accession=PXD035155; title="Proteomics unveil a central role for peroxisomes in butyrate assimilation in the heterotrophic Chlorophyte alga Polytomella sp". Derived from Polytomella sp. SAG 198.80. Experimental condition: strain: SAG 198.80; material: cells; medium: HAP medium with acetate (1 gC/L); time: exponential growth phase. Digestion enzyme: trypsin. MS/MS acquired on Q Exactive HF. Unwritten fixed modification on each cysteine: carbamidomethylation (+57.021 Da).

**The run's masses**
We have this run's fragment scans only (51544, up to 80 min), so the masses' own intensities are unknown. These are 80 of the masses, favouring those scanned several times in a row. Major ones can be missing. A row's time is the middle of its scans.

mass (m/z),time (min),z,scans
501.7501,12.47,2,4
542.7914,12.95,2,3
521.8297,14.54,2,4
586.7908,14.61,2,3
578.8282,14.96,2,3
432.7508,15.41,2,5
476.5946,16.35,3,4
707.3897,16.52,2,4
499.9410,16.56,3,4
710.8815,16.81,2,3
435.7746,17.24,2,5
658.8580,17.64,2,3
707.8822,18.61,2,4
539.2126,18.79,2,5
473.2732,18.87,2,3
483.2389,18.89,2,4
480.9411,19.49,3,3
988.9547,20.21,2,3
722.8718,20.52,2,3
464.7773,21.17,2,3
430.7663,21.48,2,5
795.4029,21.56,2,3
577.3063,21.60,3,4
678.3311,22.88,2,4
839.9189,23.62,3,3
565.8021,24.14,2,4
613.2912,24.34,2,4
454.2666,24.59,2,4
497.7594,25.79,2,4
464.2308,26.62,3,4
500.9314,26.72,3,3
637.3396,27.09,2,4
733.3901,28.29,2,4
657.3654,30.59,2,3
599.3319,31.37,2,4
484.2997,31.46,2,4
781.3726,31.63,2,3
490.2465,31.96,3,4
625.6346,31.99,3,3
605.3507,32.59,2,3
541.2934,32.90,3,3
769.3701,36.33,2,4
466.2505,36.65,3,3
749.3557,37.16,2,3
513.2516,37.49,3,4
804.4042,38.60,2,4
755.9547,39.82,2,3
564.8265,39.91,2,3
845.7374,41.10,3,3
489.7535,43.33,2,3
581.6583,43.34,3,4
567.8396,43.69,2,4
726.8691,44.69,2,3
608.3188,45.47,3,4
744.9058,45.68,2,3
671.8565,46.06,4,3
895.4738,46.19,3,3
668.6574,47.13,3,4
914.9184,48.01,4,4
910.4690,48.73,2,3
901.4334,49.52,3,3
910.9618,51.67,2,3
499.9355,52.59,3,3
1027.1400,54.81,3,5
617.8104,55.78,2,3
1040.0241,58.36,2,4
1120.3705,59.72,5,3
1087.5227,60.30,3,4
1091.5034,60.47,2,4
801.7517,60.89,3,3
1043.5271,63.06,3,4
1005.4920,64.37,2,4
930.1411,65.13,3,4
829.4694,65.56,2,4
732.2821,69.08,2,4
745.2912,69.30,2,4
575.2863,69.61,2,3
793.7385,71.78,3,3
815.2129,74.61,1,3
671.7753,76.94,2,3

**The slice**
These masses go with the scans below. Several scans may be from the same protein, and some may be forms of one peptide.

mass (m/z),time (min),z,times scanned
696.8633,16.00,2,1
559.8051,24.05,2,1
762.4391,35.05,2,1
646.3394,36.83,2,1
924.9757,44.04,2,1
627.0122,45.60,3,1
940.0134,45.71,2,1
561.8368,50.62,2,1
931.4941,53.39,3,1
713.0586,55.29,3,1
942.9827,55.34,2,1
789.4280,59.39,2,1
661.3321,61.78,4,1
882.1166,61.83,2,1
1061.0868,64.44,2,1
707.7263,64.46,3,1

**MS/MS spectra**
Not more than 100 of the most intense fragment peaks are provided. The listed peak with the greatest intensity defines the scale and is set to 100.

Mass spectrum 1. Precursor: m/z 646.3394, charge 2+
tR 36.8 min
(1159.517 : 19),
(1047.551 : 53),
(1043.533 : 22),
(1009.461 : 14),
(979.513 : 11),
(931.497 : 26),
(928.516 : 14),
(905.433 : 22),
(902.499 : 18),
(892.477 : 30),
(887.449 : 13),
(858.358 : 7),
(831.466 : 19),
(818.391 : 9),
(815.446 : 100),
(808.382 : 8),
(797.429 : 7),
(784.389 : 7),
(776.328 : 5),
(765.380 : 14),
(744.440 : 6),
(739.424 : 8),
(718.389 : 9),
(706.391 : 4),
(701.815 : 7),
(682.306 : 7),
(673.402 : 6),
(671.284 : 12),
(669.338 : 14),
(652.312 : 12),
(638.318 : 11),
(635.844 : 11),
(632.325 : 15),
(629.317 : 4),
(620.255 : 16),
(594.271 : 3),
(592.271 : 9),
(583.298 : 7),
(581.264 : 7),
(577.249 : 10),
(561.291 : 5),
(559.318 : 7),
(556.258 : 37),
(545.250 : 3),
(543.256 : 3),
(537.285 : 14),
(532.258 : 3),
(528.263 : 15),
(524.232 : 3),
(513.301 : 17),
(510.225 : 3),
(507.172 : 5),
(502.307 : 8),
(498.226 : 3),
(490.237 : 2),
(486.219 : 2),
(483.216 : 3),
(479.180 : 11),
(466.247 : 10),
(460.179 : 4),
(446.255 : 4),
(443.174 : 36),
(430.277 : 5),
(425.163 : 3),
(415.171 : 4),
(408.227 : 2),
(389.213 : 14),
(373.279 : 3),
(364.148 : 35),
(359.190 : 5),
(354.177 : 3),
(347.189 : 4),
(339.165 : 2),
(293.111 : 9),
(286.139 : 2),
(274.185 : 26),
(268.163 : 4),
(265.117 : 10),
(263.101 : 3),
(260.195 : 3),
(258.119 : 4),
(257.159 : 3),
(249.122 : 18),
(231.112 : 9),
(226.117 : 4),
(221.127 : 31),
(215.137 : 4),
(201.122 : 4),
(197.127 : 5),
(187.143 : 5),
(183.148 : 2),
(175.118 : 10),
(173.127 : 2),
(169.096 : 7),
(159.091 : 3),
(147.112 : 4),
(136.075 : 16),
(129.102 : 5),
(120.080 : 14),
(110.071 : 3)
Interpreted peaks: 815.45 = y7, 556.26 = internal PSEEI, 443.17 = internal PSEE, 364.15 = b3, 221.13 = a2, 249.12 = b2, 669.34 = internal PSEEII, 120.08 = imm. F, 718.39 = y6, 231.11 = b2-H2O, 797.43 = y7-H2O, 129.10 = y1-H2O, 147.11 = y1, 373.28 = y3, 260.20 = y2, 408.23 = y7 2+
Suggested sequence: TFDLPSEEIIK, 99%
Protein: Mitochondrial processing peptidase (PPAR00522_LOCUS13344, A0A7S0YIH8, Polytomella parva)

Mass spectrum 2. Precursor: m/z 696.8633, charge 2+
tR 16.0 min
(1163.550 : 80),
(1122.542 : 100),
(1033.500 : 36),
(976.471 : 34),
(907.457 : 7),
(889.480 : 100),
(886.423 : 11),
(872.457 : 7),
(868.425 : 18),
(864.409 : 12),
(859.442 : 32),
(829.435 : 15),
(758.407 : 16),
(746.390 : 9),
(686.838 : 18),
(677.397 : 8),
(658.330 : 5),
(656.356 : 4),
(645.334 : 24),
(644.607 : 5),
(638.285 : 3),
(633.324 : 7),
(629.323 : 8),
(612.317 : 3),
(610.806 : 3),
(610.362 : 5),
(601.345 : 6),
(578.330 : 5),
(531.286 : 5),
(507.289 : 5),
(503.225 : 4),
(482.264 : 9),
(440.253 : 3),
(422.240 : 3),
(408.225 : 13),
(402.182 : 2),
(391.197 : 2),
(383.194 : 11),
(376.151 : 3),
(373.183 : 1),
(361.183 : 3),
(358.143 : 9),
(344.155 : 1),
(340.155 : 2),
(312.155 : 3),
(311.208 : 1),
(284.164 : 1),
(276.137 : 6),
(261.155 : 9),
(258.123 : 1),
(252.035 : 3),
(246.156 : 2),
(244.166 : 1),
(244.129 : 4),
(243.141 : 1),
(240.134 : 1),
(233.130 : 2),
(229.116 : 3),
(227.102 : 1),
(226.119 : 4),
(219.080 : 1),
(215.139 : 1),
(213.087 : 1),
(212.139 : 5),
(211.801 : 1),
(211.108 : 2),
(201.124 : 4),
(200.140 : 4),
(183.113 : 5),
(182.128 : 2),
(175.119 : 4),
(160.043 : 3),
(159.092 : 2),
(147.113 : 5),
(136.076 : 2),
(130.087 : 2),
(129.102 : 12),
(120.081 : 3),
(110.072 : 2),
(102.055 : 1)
Interpreted peaks: 889.48 = y8, 868.43 = b8-H2O, 408.23 = y3, 129.10 = y1-H2O, 383.19 = internal PDVA, 886.42 = b8, 358.14 = b3-H2O, 482.26 = internal PDVAV, 261.16 = y2, 677.40 = y6, 872.46 = y8-NH3, 147.11 = y1, 507.29 = y4, 578.33 = y5, 201.12 = a2, 244.13 = y2-NH3, 440.25 = b4-CH4SO, 120.08 = imm. F, 229.12 = b2, 312.16 = b3-CH4SO, 361.18 = internal VFN, 376.15 = b3, 211.11 = b2-H2O, 130.09 = y1-NH3, 391.20 = y3-NH3, 102.06 = a1
Suggested sequence: EVM[Oxidation]KPDVAVFNK, 99%
Protein: Isochorismatase-like domain-containing protein (PPAR00522_LOCUS15219, A0A7S0V9V2, Polytomella parva)

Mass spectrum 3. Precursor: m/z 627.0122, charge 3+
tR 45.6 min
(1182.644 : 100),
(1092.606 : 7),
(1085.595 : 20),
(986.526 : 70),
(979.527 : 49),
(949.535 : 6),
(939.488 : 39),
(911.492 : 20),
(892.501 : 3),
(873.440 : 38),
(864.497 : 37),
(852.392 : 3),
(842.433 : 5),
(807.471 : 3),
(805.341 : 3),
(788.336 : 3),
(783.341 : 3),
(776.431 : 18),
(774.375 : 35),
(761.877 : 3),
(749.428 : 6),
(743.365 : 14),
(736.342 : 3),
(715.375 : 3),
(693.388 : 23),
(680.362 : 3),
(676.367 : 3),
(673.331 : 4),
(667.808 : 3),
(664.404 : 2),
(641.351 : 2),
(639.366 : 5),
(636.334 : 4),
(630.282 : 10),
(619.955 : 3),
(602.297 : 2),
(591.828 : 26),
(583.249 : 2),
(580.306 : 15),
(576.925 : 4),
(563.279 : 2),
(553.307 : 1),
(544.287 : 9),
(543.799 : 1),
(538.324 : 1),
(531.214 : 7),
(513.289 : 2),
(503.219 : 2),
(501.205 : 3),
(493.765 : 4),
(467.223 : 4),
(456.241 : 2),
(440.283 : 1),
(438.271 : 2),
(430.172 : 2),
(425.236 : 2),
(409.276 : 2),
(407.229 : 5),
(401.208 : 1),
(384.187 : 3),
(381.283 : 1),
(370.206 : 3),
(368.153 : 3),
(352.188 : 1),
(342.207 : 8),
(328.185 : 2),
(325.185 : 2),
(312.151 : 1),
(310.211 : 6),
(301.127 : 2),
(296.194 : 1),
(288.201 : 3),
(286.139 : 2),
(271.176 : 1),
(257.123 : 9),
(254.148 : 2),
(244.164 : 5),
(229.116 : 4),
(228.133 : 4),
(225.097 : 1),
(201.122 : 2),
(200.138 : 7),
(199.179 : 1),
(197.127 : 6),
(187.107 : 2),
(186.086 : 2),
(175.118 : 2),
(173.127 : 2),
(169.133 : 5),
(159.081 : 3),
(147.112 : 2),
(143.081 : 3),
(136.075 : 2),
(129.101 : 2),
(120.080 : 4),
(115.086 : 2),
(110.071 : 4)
Interpreted peaks: 1182.64 = y10, 986.53 = y8, 873.44 = y7, 774.38 = y6, 591.83 = y10 2+, 1085.60 = y9, 776.43 = b8-H2O, 580.31 = b6-H2O, 544.29 = y4, 257.12 = b3, 531.21 = internal TEHY, 200.14 = internal NI-CO, 197.13 = internal VP, 310.21 = internal PVL, 407.23 = y3, 639.37 = internal PVLVTE, 244.16 = y2, 169.13 = internal VP-CO, 228.13 = internal NI, 110.07 = imm. H, 467.22 = internal VTEH, 493.77 = y8 2+, 229.12 = internal LD, 673.33 = y5, 368.15 = internal TEH, 680.36 = b7-NH3, 143.08 = b2, 370.21 = b4, 136.08 = imm. Y, 301.13 = internal HY, 173.13 = internal VT-CO, 409.28 = internal VPVL, 129.10 = y1-H2O, 425.24 = internal LDVP, 115.09 = a2, 201.12 = internal VT, 186.09 = internal AN, 430.17 = internal EHY, 328.19 = internal LDV, 456.24 = internal NILD, 147.11 = y1, 296.19 = internal VPV, 312.15 = internal DVP
Suggested sequence: AANILDVPVLVTEHYPK, 99%
Protein: Isochorismatase-like domain-containing protein (PPAR00522_LOCUS15219, A0A7S0V9V2, Polytomella parva)

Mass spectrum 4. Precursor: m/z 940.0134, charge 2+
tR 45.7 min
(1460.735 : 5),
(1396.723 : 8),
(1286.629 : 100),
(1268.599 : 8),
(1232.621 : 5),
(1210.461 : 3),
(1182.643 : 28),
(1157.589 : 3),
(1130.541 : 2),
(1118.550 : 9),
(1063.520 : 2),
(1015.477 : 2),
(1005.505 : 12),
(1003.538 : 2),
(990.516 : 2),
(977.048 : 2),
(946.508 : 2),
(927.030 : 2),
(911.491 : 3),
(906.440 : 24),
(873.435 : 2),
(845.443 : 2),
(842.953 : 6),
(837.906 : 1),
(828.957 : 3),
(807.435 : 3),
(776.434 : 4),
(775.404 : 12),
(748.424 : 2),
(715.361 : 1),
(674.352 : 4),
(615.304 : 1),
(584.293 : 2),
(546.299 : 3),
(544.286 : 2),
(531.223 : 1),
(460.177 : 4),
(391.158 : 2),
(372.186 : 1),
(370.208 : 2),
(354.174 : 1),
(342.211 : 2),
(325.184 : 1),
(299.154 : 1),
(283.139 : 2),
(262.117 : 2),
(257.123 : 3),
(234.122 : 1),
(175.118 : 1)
Same neutral mass as scan 3, in a different charge state and at about the same time. The peaks in common include that scan's b3, b4, y4, y7 and y10.
Interpreted peaks: 1182.64 = y10, 1396.72 = y12, 776.43 = b8-H2O, 257.12 = b3, 873.44 = y7, 342.21 = a4, 370.21 = b4, 544.29 = y4
Suggested sequence: AANILDVPVLVTEHYPK, 90%
Protein: Isochorismatase-like domain-containing protein (PPAR00522_LOCUS15219, A0A7S0V9V2, Polytomella parva)

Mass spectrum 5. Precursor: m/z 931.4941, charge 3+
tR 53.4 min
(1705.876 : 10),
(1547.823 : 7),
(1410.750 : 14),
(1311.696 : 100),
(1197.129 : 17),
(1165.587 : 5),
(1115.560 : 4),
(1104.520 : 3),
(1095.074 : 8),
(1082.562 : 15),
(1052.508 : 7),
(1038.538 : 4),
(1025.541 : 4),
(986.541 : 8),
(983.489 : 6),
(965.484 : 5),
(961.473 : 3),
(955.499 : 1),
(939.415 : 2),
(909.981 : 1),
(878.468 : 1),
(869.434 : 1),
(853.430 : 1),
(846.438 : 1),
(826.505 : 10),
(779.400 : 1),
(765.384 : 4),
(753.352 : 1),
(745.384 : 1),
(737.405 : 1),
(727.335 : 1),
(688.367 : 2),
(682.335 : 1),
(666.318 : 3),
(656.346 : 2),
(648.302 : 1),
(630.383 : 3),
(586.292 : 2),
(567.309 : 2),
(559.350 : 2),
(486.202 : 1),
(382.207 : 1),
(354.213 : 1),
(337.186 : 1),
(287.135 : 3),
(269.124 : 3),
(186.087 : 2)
Interpreted peaks: 1311.70 = y12, 1197.13 = y22 2+, 1410.75 = y13, 826.51 = y8, 1705.88 = y16, 986.54 = y9, 1095.07 = y20 2+, 1547.82 = y14, 1038.54 = y19 2+, 1115.56 = y10, 287.14 = b3, 630.38 = y6, 269.12 = b3-H2O, 186.09 = b2, 559.35 = y5, 567.31 = internal PVAGEL, 586.29 = b6-H2O, 656.35 = y12 2+, 909.98 = y17 2+, 486.20 = internal PVEC, 846.44 = b8, 382.21 = b4-H2O
Suggested sequence: GQTLGFIEQLGTHVPVECPVAGELIK, 99%
Protein: Biotin carboxyl carrier protein (A6XGT6, Polytomella parva)

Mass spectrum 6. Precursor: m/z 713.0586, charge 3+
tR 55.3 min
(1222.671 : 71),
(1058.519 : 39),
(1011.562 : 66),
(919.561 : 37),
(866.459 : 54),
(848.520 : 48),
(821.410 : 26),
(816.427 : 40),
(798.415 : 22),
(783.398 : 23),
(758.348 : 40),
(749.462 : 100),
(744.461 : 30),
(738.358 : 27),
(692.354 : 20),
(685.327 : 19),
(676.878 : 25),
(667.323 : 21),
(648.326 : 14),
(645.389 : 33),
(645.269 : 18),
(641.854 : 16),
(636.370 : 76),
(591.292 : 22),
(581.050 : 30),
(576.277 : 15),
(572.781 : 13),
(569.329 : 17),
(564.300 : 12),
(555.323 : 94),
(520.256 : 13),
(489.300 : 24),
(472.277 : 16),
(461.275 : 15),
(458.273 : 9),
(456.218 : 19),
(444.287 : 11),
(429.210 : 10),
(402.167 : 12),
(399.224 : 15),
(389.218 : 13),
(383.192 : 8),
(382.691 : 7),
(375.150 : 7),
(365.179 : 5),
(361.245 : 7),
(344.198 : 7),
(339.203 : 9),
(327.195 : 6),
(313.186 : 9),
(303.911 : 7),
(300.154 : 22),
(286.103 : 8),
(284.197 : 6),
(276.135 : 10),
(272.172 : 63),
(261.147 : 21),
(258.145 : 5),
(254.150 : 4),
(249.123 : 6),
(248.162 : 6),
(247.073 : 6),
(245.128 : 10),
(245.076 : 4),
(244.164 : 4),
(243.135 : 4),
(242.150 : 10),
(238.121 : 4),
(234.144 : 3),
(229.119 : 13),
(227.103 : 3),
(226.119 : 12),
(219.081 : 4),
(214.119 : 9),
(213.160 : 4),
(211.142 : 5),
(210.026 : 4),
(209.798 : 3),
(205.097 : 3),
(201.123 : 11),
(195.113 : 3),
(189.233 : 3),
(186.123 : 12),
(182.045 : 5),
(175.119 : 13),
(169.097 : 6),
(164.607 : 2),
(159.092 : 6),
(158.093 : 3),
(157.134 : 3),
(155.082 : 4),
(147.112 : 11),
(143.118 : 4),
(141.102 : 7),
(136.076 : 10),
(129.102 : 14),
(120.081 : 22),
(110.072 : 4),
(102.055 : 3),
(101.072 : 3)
Interpreted peaks: 749.46 = y6, 636.37 = y5, 1222.67 = y11, 848.52 = y7, 816.43 = b8, 919.56 = y8, 489.30 = y4, 120.08 = imm. F, 300.15 = internal EAV, 798.42 = b8-H2O, 685.33 = b7-H2O, 472.28 = y4-NH3, 129.10 = y1-H2O, 389.22 = internal IFQ, 147.11 = y1, 361.25 = y3, 375.15 = internal SSEA, 248.16 = y2, 284.20 = internal AVI, 258.15 = internal VGT, 143.12 = a2, 101.07 = imm. Q, 102.06 = imm. E
Suggested sequence: LGQVGTM[Oxidation]LVSSEAVIFQLTK, 99%
Protein: Isochorismatase-like domain-containing protein (PPAR00522_LOCUS15219, A0A7S0V9V2, Polytomella parva)

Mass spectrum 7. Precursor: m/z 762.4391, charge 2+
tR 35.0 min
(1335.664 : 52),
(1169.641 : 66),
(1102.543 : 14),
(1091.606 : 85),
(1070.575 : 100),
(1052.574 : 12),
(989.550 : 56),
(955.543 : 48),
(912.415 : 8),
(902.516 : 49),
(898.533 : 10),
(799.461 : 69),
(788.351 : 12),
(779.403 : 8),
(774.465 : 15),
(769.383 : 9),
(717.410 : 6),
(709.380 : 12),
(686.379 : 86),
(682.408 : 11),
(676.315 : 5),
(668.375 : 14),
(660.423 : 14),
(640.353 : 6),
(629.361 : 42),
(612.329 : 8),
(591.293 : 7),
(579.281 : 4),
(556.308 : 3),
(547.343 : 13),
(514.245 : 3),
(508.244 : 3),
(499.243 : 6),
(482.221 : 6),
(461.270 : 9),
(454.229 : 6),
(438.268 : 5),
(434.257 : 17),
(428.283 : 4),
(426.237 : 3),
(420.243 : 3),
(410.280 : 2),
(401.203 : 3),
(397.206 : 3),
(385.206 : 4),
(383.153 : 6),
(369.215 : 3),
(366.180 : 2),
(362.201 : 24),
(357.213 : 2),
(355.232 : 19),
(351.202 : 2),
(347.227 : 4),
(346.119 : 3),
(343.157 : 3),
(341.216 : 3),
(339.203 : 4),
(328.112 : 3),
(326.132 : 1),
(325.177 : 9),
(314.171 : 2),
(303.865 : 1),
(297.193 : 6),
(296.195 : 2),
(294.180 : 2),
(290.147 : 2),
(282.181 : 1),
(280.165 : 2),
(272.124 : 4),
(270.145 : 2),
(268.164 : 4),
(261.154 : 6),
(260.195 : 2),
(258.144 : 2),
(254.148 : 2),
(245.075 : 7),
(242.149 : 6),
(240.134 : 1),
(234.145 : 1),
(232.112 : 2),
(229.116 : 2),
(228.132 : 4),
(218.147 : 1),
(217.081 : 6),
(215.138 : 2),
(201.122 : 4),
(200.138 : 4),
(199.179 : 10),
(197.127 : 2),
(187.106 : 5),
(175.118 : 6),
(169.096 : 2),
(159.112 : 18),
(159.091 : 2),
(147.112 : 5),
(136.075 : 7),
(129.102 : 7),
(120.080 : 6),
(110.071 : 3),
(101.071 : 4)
Interpreted peaks: 1070.58 = y11, 686.38 = y7, 799.46 = y8, 1169.64 = y12, 955.54 = y10, 629.36 = y6, 362.20 = y3, 355.23 = b3, 668.38 = y7-H2O, 1052.57 = y11-H2O, 898.53 = y9, 199.18 = a2, 461.27 = y4, 612.33 = y6-NH3, 129.10 = y1-H2O, 242.15 = internal LQ, 640.35 = y13-H2O 2+, 261.15 = y2, 147.11 = y1, 200.14 = internal QV-CO, 101.07 = imm. Q, 228.13 = internal QV, 385.21 = internal DGVL, 268.16 = internal LGP, 272.12 = internal VDG, 339.20 = internal LGPA, 201.12 = internal VT, 343.16 = internal QVD, 341.22 = internal LQV, 169.10 = internal PA
Suggested sequence: LLQVDGVLGPAVTNK, 99%
Protein: Uncharacterized protein (PPAR00522_LOCUS5999, A0A7S0UVK4, Polytomella parva)

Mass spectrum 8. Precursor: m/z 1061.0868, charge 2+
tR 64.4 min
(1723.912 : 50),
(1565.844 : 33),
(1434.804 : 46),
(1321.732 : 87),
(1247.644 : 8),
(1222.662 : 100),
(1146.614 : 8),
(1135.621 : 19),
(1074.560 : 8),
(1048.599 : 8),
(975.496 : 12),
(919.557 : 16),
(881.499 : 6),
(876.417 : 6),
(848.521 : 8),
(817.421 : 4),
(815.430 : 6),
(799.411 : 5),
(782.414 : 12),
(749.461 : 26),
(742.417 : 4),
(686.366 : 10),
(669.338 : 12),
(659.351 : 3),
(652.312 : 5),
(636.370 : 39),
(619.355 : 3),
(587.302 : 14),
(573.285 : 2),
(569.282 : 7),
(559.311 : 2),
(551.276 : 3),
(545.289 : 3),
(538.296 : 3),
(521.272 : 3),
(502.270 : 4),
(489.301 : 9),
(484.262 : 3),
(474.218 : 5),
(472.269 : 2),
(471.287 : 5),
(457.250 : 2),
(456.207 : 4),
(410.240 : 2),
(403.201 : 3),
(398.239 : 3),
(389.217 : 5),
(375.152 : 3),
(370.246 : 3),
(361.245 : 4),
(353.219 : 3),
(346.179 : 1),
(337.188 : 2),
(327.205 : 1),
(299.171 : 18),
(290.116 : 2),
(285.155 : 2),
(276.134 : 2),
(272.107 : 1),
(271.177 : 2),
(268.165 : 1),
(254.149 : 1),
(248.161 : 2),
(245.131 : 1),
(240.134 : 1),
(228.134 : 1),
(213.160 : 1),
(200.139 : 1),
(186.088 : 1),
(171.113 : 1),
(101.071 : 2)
Compared with scan 6, this peptide measures about 15.99 Da lighter. Recurring here: that scan's y2, y3, y4, y5, y6, y7, y8 and y11.
Interpreted peaks: 1222.66 = y11, 1321.73 = y12, 1723.91 = y16, 1434.80 = y13, 636.37 = y5, 1565.84 = y14, 749.46 = y6, 1135.62 = y10, 299.17 = b3, 919.56 = y8, 782.41 = b8-H2O, 669.34 = b7-H2O, 489.30 = y4, 848.52 = y7, 1048.60 = y9, 881.50 = b9-H2O, 389.22 = internal IFQ, 471.29 = y4-H2O, 361.25 = y3, 398.24 = b4, 538.30 = b6-H2O, 370.25 = a4, 375.15 = internal SSEA, 403.20 = internal GTML, 472.27 = y4-NH3, 559.31 = y10-H2O 2+, 248.16 = y2, 271.18 = a3, 101.07 = imm. Q, 285.16 = internal GQV, 276.13 = internal FQ, 290.12 = internal GTM, 171.11 = b2, 272.11 = internal GTM-H2O, 228.13 = internal QV, 186.09 = internal GQ, 346.18 = internal TML, 200.14 = internal QV-CO, 245.13 = internal ML, 213.16 = internal LV
Suggested sequence: LGQVGTMLVSSEAVIFQLTK, 99%
Protein: Isochorismatase-like domain-containing protein (PPAR00522_LOCUS15219, A0A7S0V9V2, Polytomella parva)

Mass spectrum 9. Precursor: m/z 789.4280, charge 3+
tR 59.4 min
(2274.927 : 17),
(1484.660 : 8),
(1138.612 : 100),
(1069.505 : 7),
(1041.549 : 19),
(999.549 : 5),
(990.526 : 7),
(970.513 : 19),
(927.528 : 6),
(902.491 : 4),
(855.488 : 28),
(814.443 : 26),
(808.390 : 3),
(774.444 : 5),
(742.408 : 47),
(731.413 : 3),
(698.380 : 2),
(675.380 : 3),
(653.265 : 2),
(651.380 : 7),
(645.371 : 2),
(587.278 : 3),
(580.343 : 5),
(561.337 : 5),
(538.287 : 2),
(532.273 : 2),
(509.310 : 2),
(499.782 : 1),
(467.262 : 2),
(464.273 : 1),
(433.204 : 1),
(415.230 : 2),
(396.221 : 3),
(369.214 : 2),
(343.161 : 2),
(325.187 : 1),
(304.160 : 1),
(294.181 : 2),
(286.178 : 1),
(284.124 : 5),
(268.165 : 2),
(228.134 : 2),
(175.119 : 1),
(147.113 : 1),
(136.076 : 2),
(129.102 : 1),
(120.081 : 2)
Interpreted peaks: 1138.61 = y10, 742.41 = y6, 855.49 = y7, 814.44 = b9, 970.51 = y8, 1041.55 = y9, 651.38 = b8, 927.53 = b10, 580.34 = b7, 284.12 = internal PAD, 396.22 = b5, 509.31 = internal PVGAAL, 467.26 = b6, 532.27 = y4, 268.17 = b3, 228.13 = internal VGA, 136.08 = imm. Y, 175.12 = y1, 325.19 = b4, 304.16 = y2, 433.20 = y3
Suggested sequence: APVGAALAYIAETPADLPLVEER, 99%
Protein: Lipoyl-binding domain-containing protein (PPAR00522_LOCUS4209, A0A7S0UNS8, Polytomella parva)

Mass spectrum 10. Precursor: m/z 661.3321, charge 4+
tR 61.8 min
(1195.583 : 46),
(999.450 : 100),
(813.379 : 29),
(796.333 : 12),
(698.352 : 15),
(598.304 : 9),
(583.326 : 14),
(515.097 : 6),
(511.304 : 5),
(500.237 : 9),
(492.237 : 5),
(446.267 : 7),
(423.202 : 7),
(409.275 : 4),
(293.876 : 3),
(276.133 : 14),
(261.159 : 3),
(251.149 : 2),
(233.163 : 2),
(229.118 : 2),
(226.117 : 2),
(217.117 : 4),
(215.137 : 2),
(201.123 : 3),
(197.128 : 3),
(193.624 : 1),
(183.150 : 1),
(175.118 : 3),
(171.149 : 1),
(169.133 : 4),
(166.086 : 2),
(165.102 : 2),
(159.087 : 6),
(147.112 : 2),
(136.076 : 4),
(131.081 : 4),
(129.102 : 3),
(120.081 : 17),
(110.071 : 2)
Interpreted peaks: 999.45 = y8, 1195.58 = y10, 813.38 = y7, 120.08 = imm. F, 698.35 = y6, 276.13 = internal FQ, 583.33 = y5, 500.24 = y8 2+, 598.30 = y10 2+, 423.20 = internal FQF, 446.27 = y4, 131.08 = a2, 169.13 = internal PV-CO, 261.16 = internal FL, 201.12 = internal VT, 197.13 = internal PV, 175.12 = y1, 251.15 = internal LH, 233.16 = internal FL-CO, 110.07 = imm. H, 226.12 = internal QP, 229.12 = internal LD
Suggested sequence: SAFQFLHLFLDQPVWDDHAVTR, 90%
Protein: Mitochondrial processing peptidase (PPAR00522_LOCUS13344, A0A7S0YIH8, Polytomella parva)

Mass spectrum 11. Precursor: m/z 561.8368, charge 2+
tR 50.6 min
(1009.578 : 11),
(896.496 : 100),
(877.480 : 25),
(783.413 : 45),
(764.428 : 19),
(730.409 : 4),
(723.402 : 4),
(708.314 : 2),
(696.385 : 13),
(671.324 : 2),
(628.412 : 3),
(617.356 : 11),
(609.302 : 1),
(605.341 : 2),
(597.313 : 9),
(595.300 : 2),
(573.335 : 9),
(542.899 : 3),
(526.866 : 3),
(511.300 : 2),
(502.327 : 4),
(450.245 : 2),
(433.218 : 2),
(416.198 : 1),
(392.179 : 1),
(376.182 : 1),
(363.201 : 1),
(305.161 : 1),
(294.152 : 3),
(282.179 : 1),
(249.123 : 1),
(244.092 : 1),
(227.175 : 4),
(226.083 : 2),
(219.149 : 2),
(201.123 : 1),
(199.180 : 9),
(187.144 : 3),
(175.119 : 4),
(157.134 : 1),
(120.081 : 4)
Interpreted peaks: 896.50 = y7, 783.41 = y6, 696.39 = y5, 1009.58 = y8, 597.31 = y4, 199.18 = a2, 120.08 = imm. F, 227.18 = b2, 175.12 = y1, 450.25 = y3, 433.22 = y3-NH3, 305.16 = y2-NH3, 201.12 = internal LS
Suggested sequence: IILSVFQFR, 99%
Protein: Mitochondrial processing peptidase (PPAR00522_LOCUS13344, A0A7S0YIH8, Polytomella parva)

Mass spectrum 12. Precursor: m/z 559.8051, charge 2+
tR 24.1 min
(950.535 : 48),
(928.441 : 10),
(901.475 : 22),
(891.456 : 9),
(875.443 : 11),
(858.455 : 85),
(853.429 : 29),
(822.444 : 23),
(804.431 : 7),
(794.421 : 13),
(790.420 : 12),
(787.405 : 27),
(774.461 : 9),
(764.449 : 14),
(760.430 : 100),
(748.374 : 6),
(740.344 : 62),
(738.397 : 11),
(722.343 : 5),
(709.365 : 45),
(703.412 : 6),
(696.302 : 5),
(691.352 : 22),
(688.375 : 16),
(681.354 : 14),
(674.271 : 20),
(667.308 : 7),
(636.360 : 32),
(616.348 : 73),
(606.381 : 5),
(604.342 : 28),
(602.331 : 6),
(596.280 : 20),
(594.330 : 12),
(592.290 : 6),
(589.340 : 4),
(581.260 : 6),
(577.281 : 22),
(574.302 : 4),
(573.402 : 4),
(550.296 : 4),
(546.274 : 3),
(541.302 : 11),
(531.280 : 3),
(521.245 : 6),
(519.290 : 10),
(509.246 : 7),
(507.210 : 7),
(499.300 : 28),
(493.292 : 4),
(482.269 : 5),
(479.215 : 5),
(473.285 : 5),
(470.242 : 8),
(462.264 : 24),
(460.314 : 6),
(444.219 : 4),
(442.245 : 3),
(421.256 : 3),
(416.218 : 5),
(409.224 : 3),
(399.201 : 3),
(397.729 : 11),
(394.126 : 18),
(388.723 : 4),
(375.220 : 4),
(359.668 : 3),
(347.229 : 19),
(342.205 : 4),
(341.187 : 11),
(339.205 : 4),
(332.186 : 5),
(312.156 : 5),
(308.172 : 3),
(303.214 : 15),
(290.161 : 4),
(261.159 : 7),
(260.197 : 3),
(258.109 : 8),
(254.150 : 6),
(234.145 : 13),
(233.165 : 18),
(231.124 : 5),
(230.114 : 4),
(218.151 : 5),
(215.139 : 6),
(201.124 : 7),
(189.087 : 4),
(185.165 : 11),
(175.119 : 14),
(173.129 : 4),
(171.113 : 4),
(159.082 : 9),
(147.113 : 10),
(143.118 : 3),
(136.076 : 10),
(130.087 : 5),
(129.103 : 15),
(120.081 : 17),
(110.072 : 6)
Interpreted peaks: 858.46 = y9, 616.35 = y6, 787.41 = y8, 462.26 = y4, 233.17 = a2, 120.08 = imm. F, 129.10 = y1-H2O, 147.11 = y1, 519.29 = y5, 470.24 = internal PGPFA, 201.12 = y2-NH3, 261.16 = b2, 130.09 = y1-NH3, 218.15 = y2, 399.20 = internal PGPF
Suggested sequence: FLAGNPGPFAK, 99%
Protein: Uncharacterized protein (PPAR00522_LOCUS5999, A0A7S0UVK4, Polytomella parva)
Looks chimeric with: DTGKHGLIIYDDLSK/3 at m/z 558.96, with 234.15 = y2, 347.23 = y3, 577.28 = y5, 596.28 = b6, 709.37 = b7, 740.34 = y6, 822.44 = b8, 853.43 = y7

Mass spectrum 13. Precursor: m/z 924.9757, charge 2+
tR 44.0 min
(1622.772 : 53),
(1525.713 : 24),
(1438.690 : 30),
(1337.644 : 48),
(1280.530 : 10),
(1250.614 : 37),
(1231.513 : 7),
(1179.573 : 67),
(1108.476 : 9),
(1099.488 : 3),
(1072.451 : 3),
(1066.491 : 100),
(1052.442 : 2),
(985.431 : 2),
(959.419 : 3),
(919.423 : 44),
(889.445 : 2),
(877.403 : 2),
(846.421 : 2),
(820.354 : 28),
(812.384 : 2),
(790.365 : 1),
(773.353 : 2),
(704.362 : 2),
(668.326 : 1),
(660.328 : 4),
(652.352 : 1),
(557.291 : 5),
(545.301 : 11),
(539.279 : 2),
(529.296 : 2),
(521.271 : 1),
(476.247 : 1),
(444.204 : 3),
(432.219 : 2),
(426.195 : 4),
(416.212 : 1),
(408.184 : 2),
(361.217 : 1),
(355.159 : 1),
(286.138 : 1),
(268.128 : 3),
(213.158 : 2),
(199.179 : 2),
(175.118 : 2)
Interpreted peaks: 1066.49 = y8, 1179.57 = y9, 1622.77 = y14, 1337.64 = y11, 919.42 = y7, 1250.61 = y10, 1438.69 = y12, 820.35 = y6, 1525.71 = y13, 545.30 = y4, 557.29 = internal PSTSAL, 660.33 = y5, 444.20 = internal PSTSA, 268.13 = internal PST-H2O, 175.12 = y1, 199.18 = a2, 432.22 = y3, 286.14 = internal PST
Suggested sequence: LLPSTSALFVCDIQER, 99%
Protein: Isochorismatase-like domain-containing protein (PPAR00522_LOCUS15219, A0A7S0V9V2, Polytomella parva)

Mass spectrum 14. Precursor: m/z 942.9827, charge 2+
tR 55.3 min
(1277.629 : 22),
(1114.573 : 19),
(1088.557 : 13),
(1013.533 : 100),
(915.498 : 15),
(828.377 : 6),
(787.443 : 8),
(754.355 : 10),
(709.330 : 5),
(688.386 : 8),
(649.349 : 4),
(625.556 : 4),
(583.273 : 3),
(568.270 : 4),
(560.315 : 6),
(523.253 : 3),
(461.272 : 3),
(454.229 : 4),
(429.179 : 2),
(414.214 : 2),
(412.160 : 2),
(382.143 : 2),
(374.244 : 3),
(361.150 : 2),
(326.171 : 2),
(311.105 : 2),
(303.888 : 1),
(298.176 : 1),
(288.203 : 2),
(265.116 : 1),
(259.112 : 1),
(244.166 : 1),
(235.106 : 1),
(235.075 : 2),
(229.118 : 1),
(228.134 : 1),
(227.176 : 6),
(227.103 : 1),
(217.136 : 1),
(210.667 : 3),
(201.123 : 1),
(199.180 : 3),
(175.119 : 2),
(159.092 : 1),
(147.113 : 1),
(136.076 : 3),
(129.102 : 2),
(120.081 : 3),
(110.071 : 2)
Interpreted peaks: 1013.53 = y8, 1277.63 = y10, 1114.57 = y9, 787.44 = y6, 688.39 = y5, 227.18 = b2, 560.32 = y4, 568.27 = internal PEVQN, 454.23 = internal PEVQ, 199.18 = a2, 461.27 = b4, 120.08 = imm. F, 374.24 = b3, 136.08 = imm. Y, 235.08 = internal SM[Oxidation], 382.14 = internal FSM[Oxidation], 326.17 = internal PEV, 414.21 = internal NWL, 129.10 = y1-H2O, 311.11 = internal M[Oxidation]Y, 201.12 = internal EV-CO, 265.12 = internal YT, 159.09 = imm. W, 229.12 = internal EV, 147.11 = y1, 228.13 = internal VQ, 227.10 = internal PE, 235.11 = internal FS
Suggested sequence: LLFSM[Oxidation]YTPEVQNWLK, 99%
Protein: Isochorismatase-like domain-containing protein (PPAR00522_LOCUS15219, A0A7S0V9V2, Polytomella parva)

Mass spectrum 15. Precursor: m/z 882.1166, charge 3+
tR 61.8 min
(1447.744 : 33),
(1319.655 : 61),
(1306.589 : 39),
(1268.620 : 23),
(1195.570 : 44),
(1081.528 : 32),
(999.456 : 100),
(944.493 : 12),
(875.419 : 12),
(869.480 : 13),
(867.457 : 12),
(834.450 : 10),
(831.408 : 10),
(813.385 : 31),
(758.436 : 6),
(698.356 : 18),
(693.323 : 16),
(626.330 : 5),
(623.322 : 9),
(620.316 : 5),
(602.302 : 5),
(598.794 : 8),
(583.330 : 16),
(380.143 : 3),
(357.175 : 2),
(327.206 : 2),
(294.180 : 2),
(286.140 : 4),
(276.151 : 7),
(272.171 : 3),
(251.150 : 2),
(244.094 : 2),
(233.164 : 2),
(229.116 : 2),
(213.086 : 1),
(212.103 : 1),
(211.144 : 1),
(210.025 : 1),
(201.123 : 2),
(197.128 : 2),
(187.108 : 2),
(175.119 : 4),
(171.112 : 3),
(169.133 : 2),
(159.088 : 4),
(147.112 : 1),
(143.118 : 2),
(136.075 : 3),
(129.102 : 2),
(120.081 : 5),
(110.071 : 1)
Interpreted peaks: 999.46 = y8, 1319.66 = b11, 1195.57 = y10, 1447.74 = b12, 813.39 = y7, 698.36 = y6, 583.33 = y5, 944.49 = b8, 831.41 = b7, 120.08 = imm. F, 175.12 = y1, 171.11 = internal AV, 197.13 = internal PV, 357.18 = internal LDQ, 251.15 = internal LH, 244.09 = internal DQ, 201.12 = internal VT, 169.13 = internal PV-CO, 143.12 = internal AV-CO, 229.12 = internal LD, 110.07 = imm. H
Suggested sequence: SAFQFLHLFLDQPVWDDHAVTR via the M+2 peak, 90%
Protein: Mitochondrial processing peptidase (PPAR00522_LOCUS13344, A0A7S0YIH8, Polytomella parva)

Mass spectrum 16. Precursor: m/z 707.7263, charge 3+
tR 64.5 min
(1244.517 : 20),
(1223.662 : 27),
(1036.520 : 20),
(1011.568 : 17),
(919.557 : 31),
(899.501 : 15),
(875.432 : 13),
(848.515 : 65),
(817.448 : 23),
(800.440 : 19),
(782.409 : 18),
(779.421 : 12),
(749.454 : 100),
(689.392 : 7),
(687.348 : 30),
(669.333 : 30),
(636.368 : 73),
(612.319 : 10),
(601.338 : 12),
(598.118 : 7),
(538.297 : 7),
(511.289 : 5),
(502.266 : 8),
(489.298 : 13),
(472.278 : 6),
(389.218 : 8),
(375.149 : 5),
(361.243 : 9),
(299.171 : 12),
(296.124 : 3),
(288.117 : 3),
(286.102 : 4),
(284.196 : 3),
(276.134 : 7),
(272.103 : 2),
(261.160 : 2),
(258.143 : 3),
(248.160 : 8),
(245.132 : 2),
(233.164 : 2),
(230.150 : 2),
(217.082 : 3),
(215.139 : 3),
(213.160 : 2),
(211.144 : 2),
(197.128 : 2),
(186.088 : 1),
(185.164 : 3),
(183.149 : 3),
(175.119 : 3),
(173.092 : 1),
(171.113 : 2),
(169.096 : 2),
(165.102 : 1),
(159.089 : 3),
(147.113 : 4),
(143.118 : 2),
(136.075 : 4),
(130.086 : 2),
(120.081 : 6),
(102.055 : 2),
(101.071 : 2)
Same neutral mass as scan 8, in a different charge state and at about the same time. Shared peaks include scan 8's b3, y2, y3, y4, y5, y6, y7 and y8.
Interpreted peaks: 749.45 = y6, 636.37 = y5, 848.52 = y7, 919.56 = y8, 687.35 = b7, 669.33 = b7-H2O, 800.44 = b8, 899.50 = b9, 489.30 = y4, 299.17 = b3, 361.24 = y3, 389.22 = internal IFQ, 248.16 = y2, 276.13 = internal FQ, 538.30 = b6-H2O, 120.08 = imm. F, 472.28 = y4-NH3, 375.15 = internal SSEA, 147.11 = y1, 288.12 = internal SEA, 284.20 = internal AVI, 185.16 = internal LV-CO, 258.14 = internal VGT, 215.14 = internal LT, 217.08 = internal SE, 197.13 = internal LT-H2O, 171.11 = b2, 245.13 = internal ML, 143.12 = a2, 101.07 = imm. Q, 261.16 = internal IF, 130.09 = y1-NH3, 233.16 = internal IF-CO, 213.16 = internal LV, 102.06 = imm. E, 230.15 = y2-H2O, 186.09 = internal GQ
Suggested sequence: LGQVGTMLVSSEAVIFQLTK, 99%
Protein: Isochorismatase-like domain-containing protein (PPAR00522_LOCUS15219, A0A7S0V9V2, Polytomella parva)

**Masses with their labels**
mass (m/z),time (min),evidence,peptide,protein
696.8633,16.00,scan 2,EVM[Oxidation]KPDVAVFNK,Isochorismatase-like domain-containing protein (A0A7S0V9V2)
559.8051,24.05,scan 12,FLAGNPGPFAK,Uncharacterized protein (A0A7S0UVK4)
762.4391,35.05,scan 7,LLQVDGVLGPAVTNK,Uncharacterized protein (A0A7S0UVK4)
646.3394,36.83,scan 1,TFDLPSEEIIK,Mitochondrial processing peptidase (A0A7S0YIH8)
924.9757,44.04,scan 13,LLPSTSALFVCDIQER,Isochorismatase-like domain-containing protein (A0A7S0V9V2)
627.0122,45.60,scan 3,AANILDVPVLVTEHYPK,Isochorismatase-like domain-containing protein (A0A7S0V9V2)
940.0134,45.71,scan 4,AANILDVPVLVTEHYPK,Isochorismatase-like domain-containing protein (A0A7S0V9V2)
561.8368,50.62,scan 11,IILSVFQFR,Mitochondrial processing peptidase (A0A7S0YIH8)
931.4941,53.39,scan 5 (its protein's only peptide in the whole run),GQTLGFIEQLGTHVPVECPVAGELIK,Biotin carboxyl carrier protein (A6XGT6) (rests on one peptide)
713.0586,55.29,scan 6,LGQVGTM[Oxidation]LVSSEAVIFQLTK,Isochorismatase-like domain-containing protein (A0A7S0V9V2)
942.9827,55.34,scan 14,LLFSM[Oxidation]YTPEVQNWLK,Isochorismatase-like domain-containing protein (A0A7S0V9V2)
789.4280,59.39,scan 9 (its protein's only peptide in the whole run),APVGAALAYIAETPADLPLVEER,Lipoyl-binding domain-containing protein (A0A7S0UNS8) (rests on one peptide)
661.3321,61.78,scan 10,SAFQFLHLFLDQPVWDDHAVTR,Mitochondrial processing peptidase (A0A7S0YIH8)
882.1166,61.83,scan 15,SAFQFLHLFLDQPVWDDHAVTR via the M+2 peak,Mitochondrial processing peptidase (A0A7S0YIH8)
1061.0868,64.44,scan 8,LGQVGTMLVSSEAVIFQLTK,Isochorismatase-like domain-containing protein (A0A7S0V9V2)
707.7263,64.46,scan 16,LGQVGTMLVSSEAVIFQLTK,Isochorismatase-like domain-containing protein (A0A7S0V9V2)

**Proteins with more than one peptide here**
- Scans 1, 10, 11 and 15: 3 peptides of Mitochondrial processing peptidase (PPAR00522_LOCUS13344, A0A7S0YIH8, Polytomella parva). These scans cover residues 489-497, 731-741 and 904-925 of its 1301 residues.
- Scans 2, 3, 4, 6, 8, 13, 14 and 16: 5 peptides of Isochorismatase-like domain-containing protein (PPAR00522_LOCUS15219, A0A7S0V9V2, Polytomella parva). These scans cover residues 12-27, 48-64, 75-101 and 156-175 of its 202 residues.
- Scans 7 and 12: 2 peptides of Uncharacterized protein (PPAR00522_LOCUS5999, A0A7S0UVK4, Polytomella parva). These scans cover residues 78-103 of its 128 residues.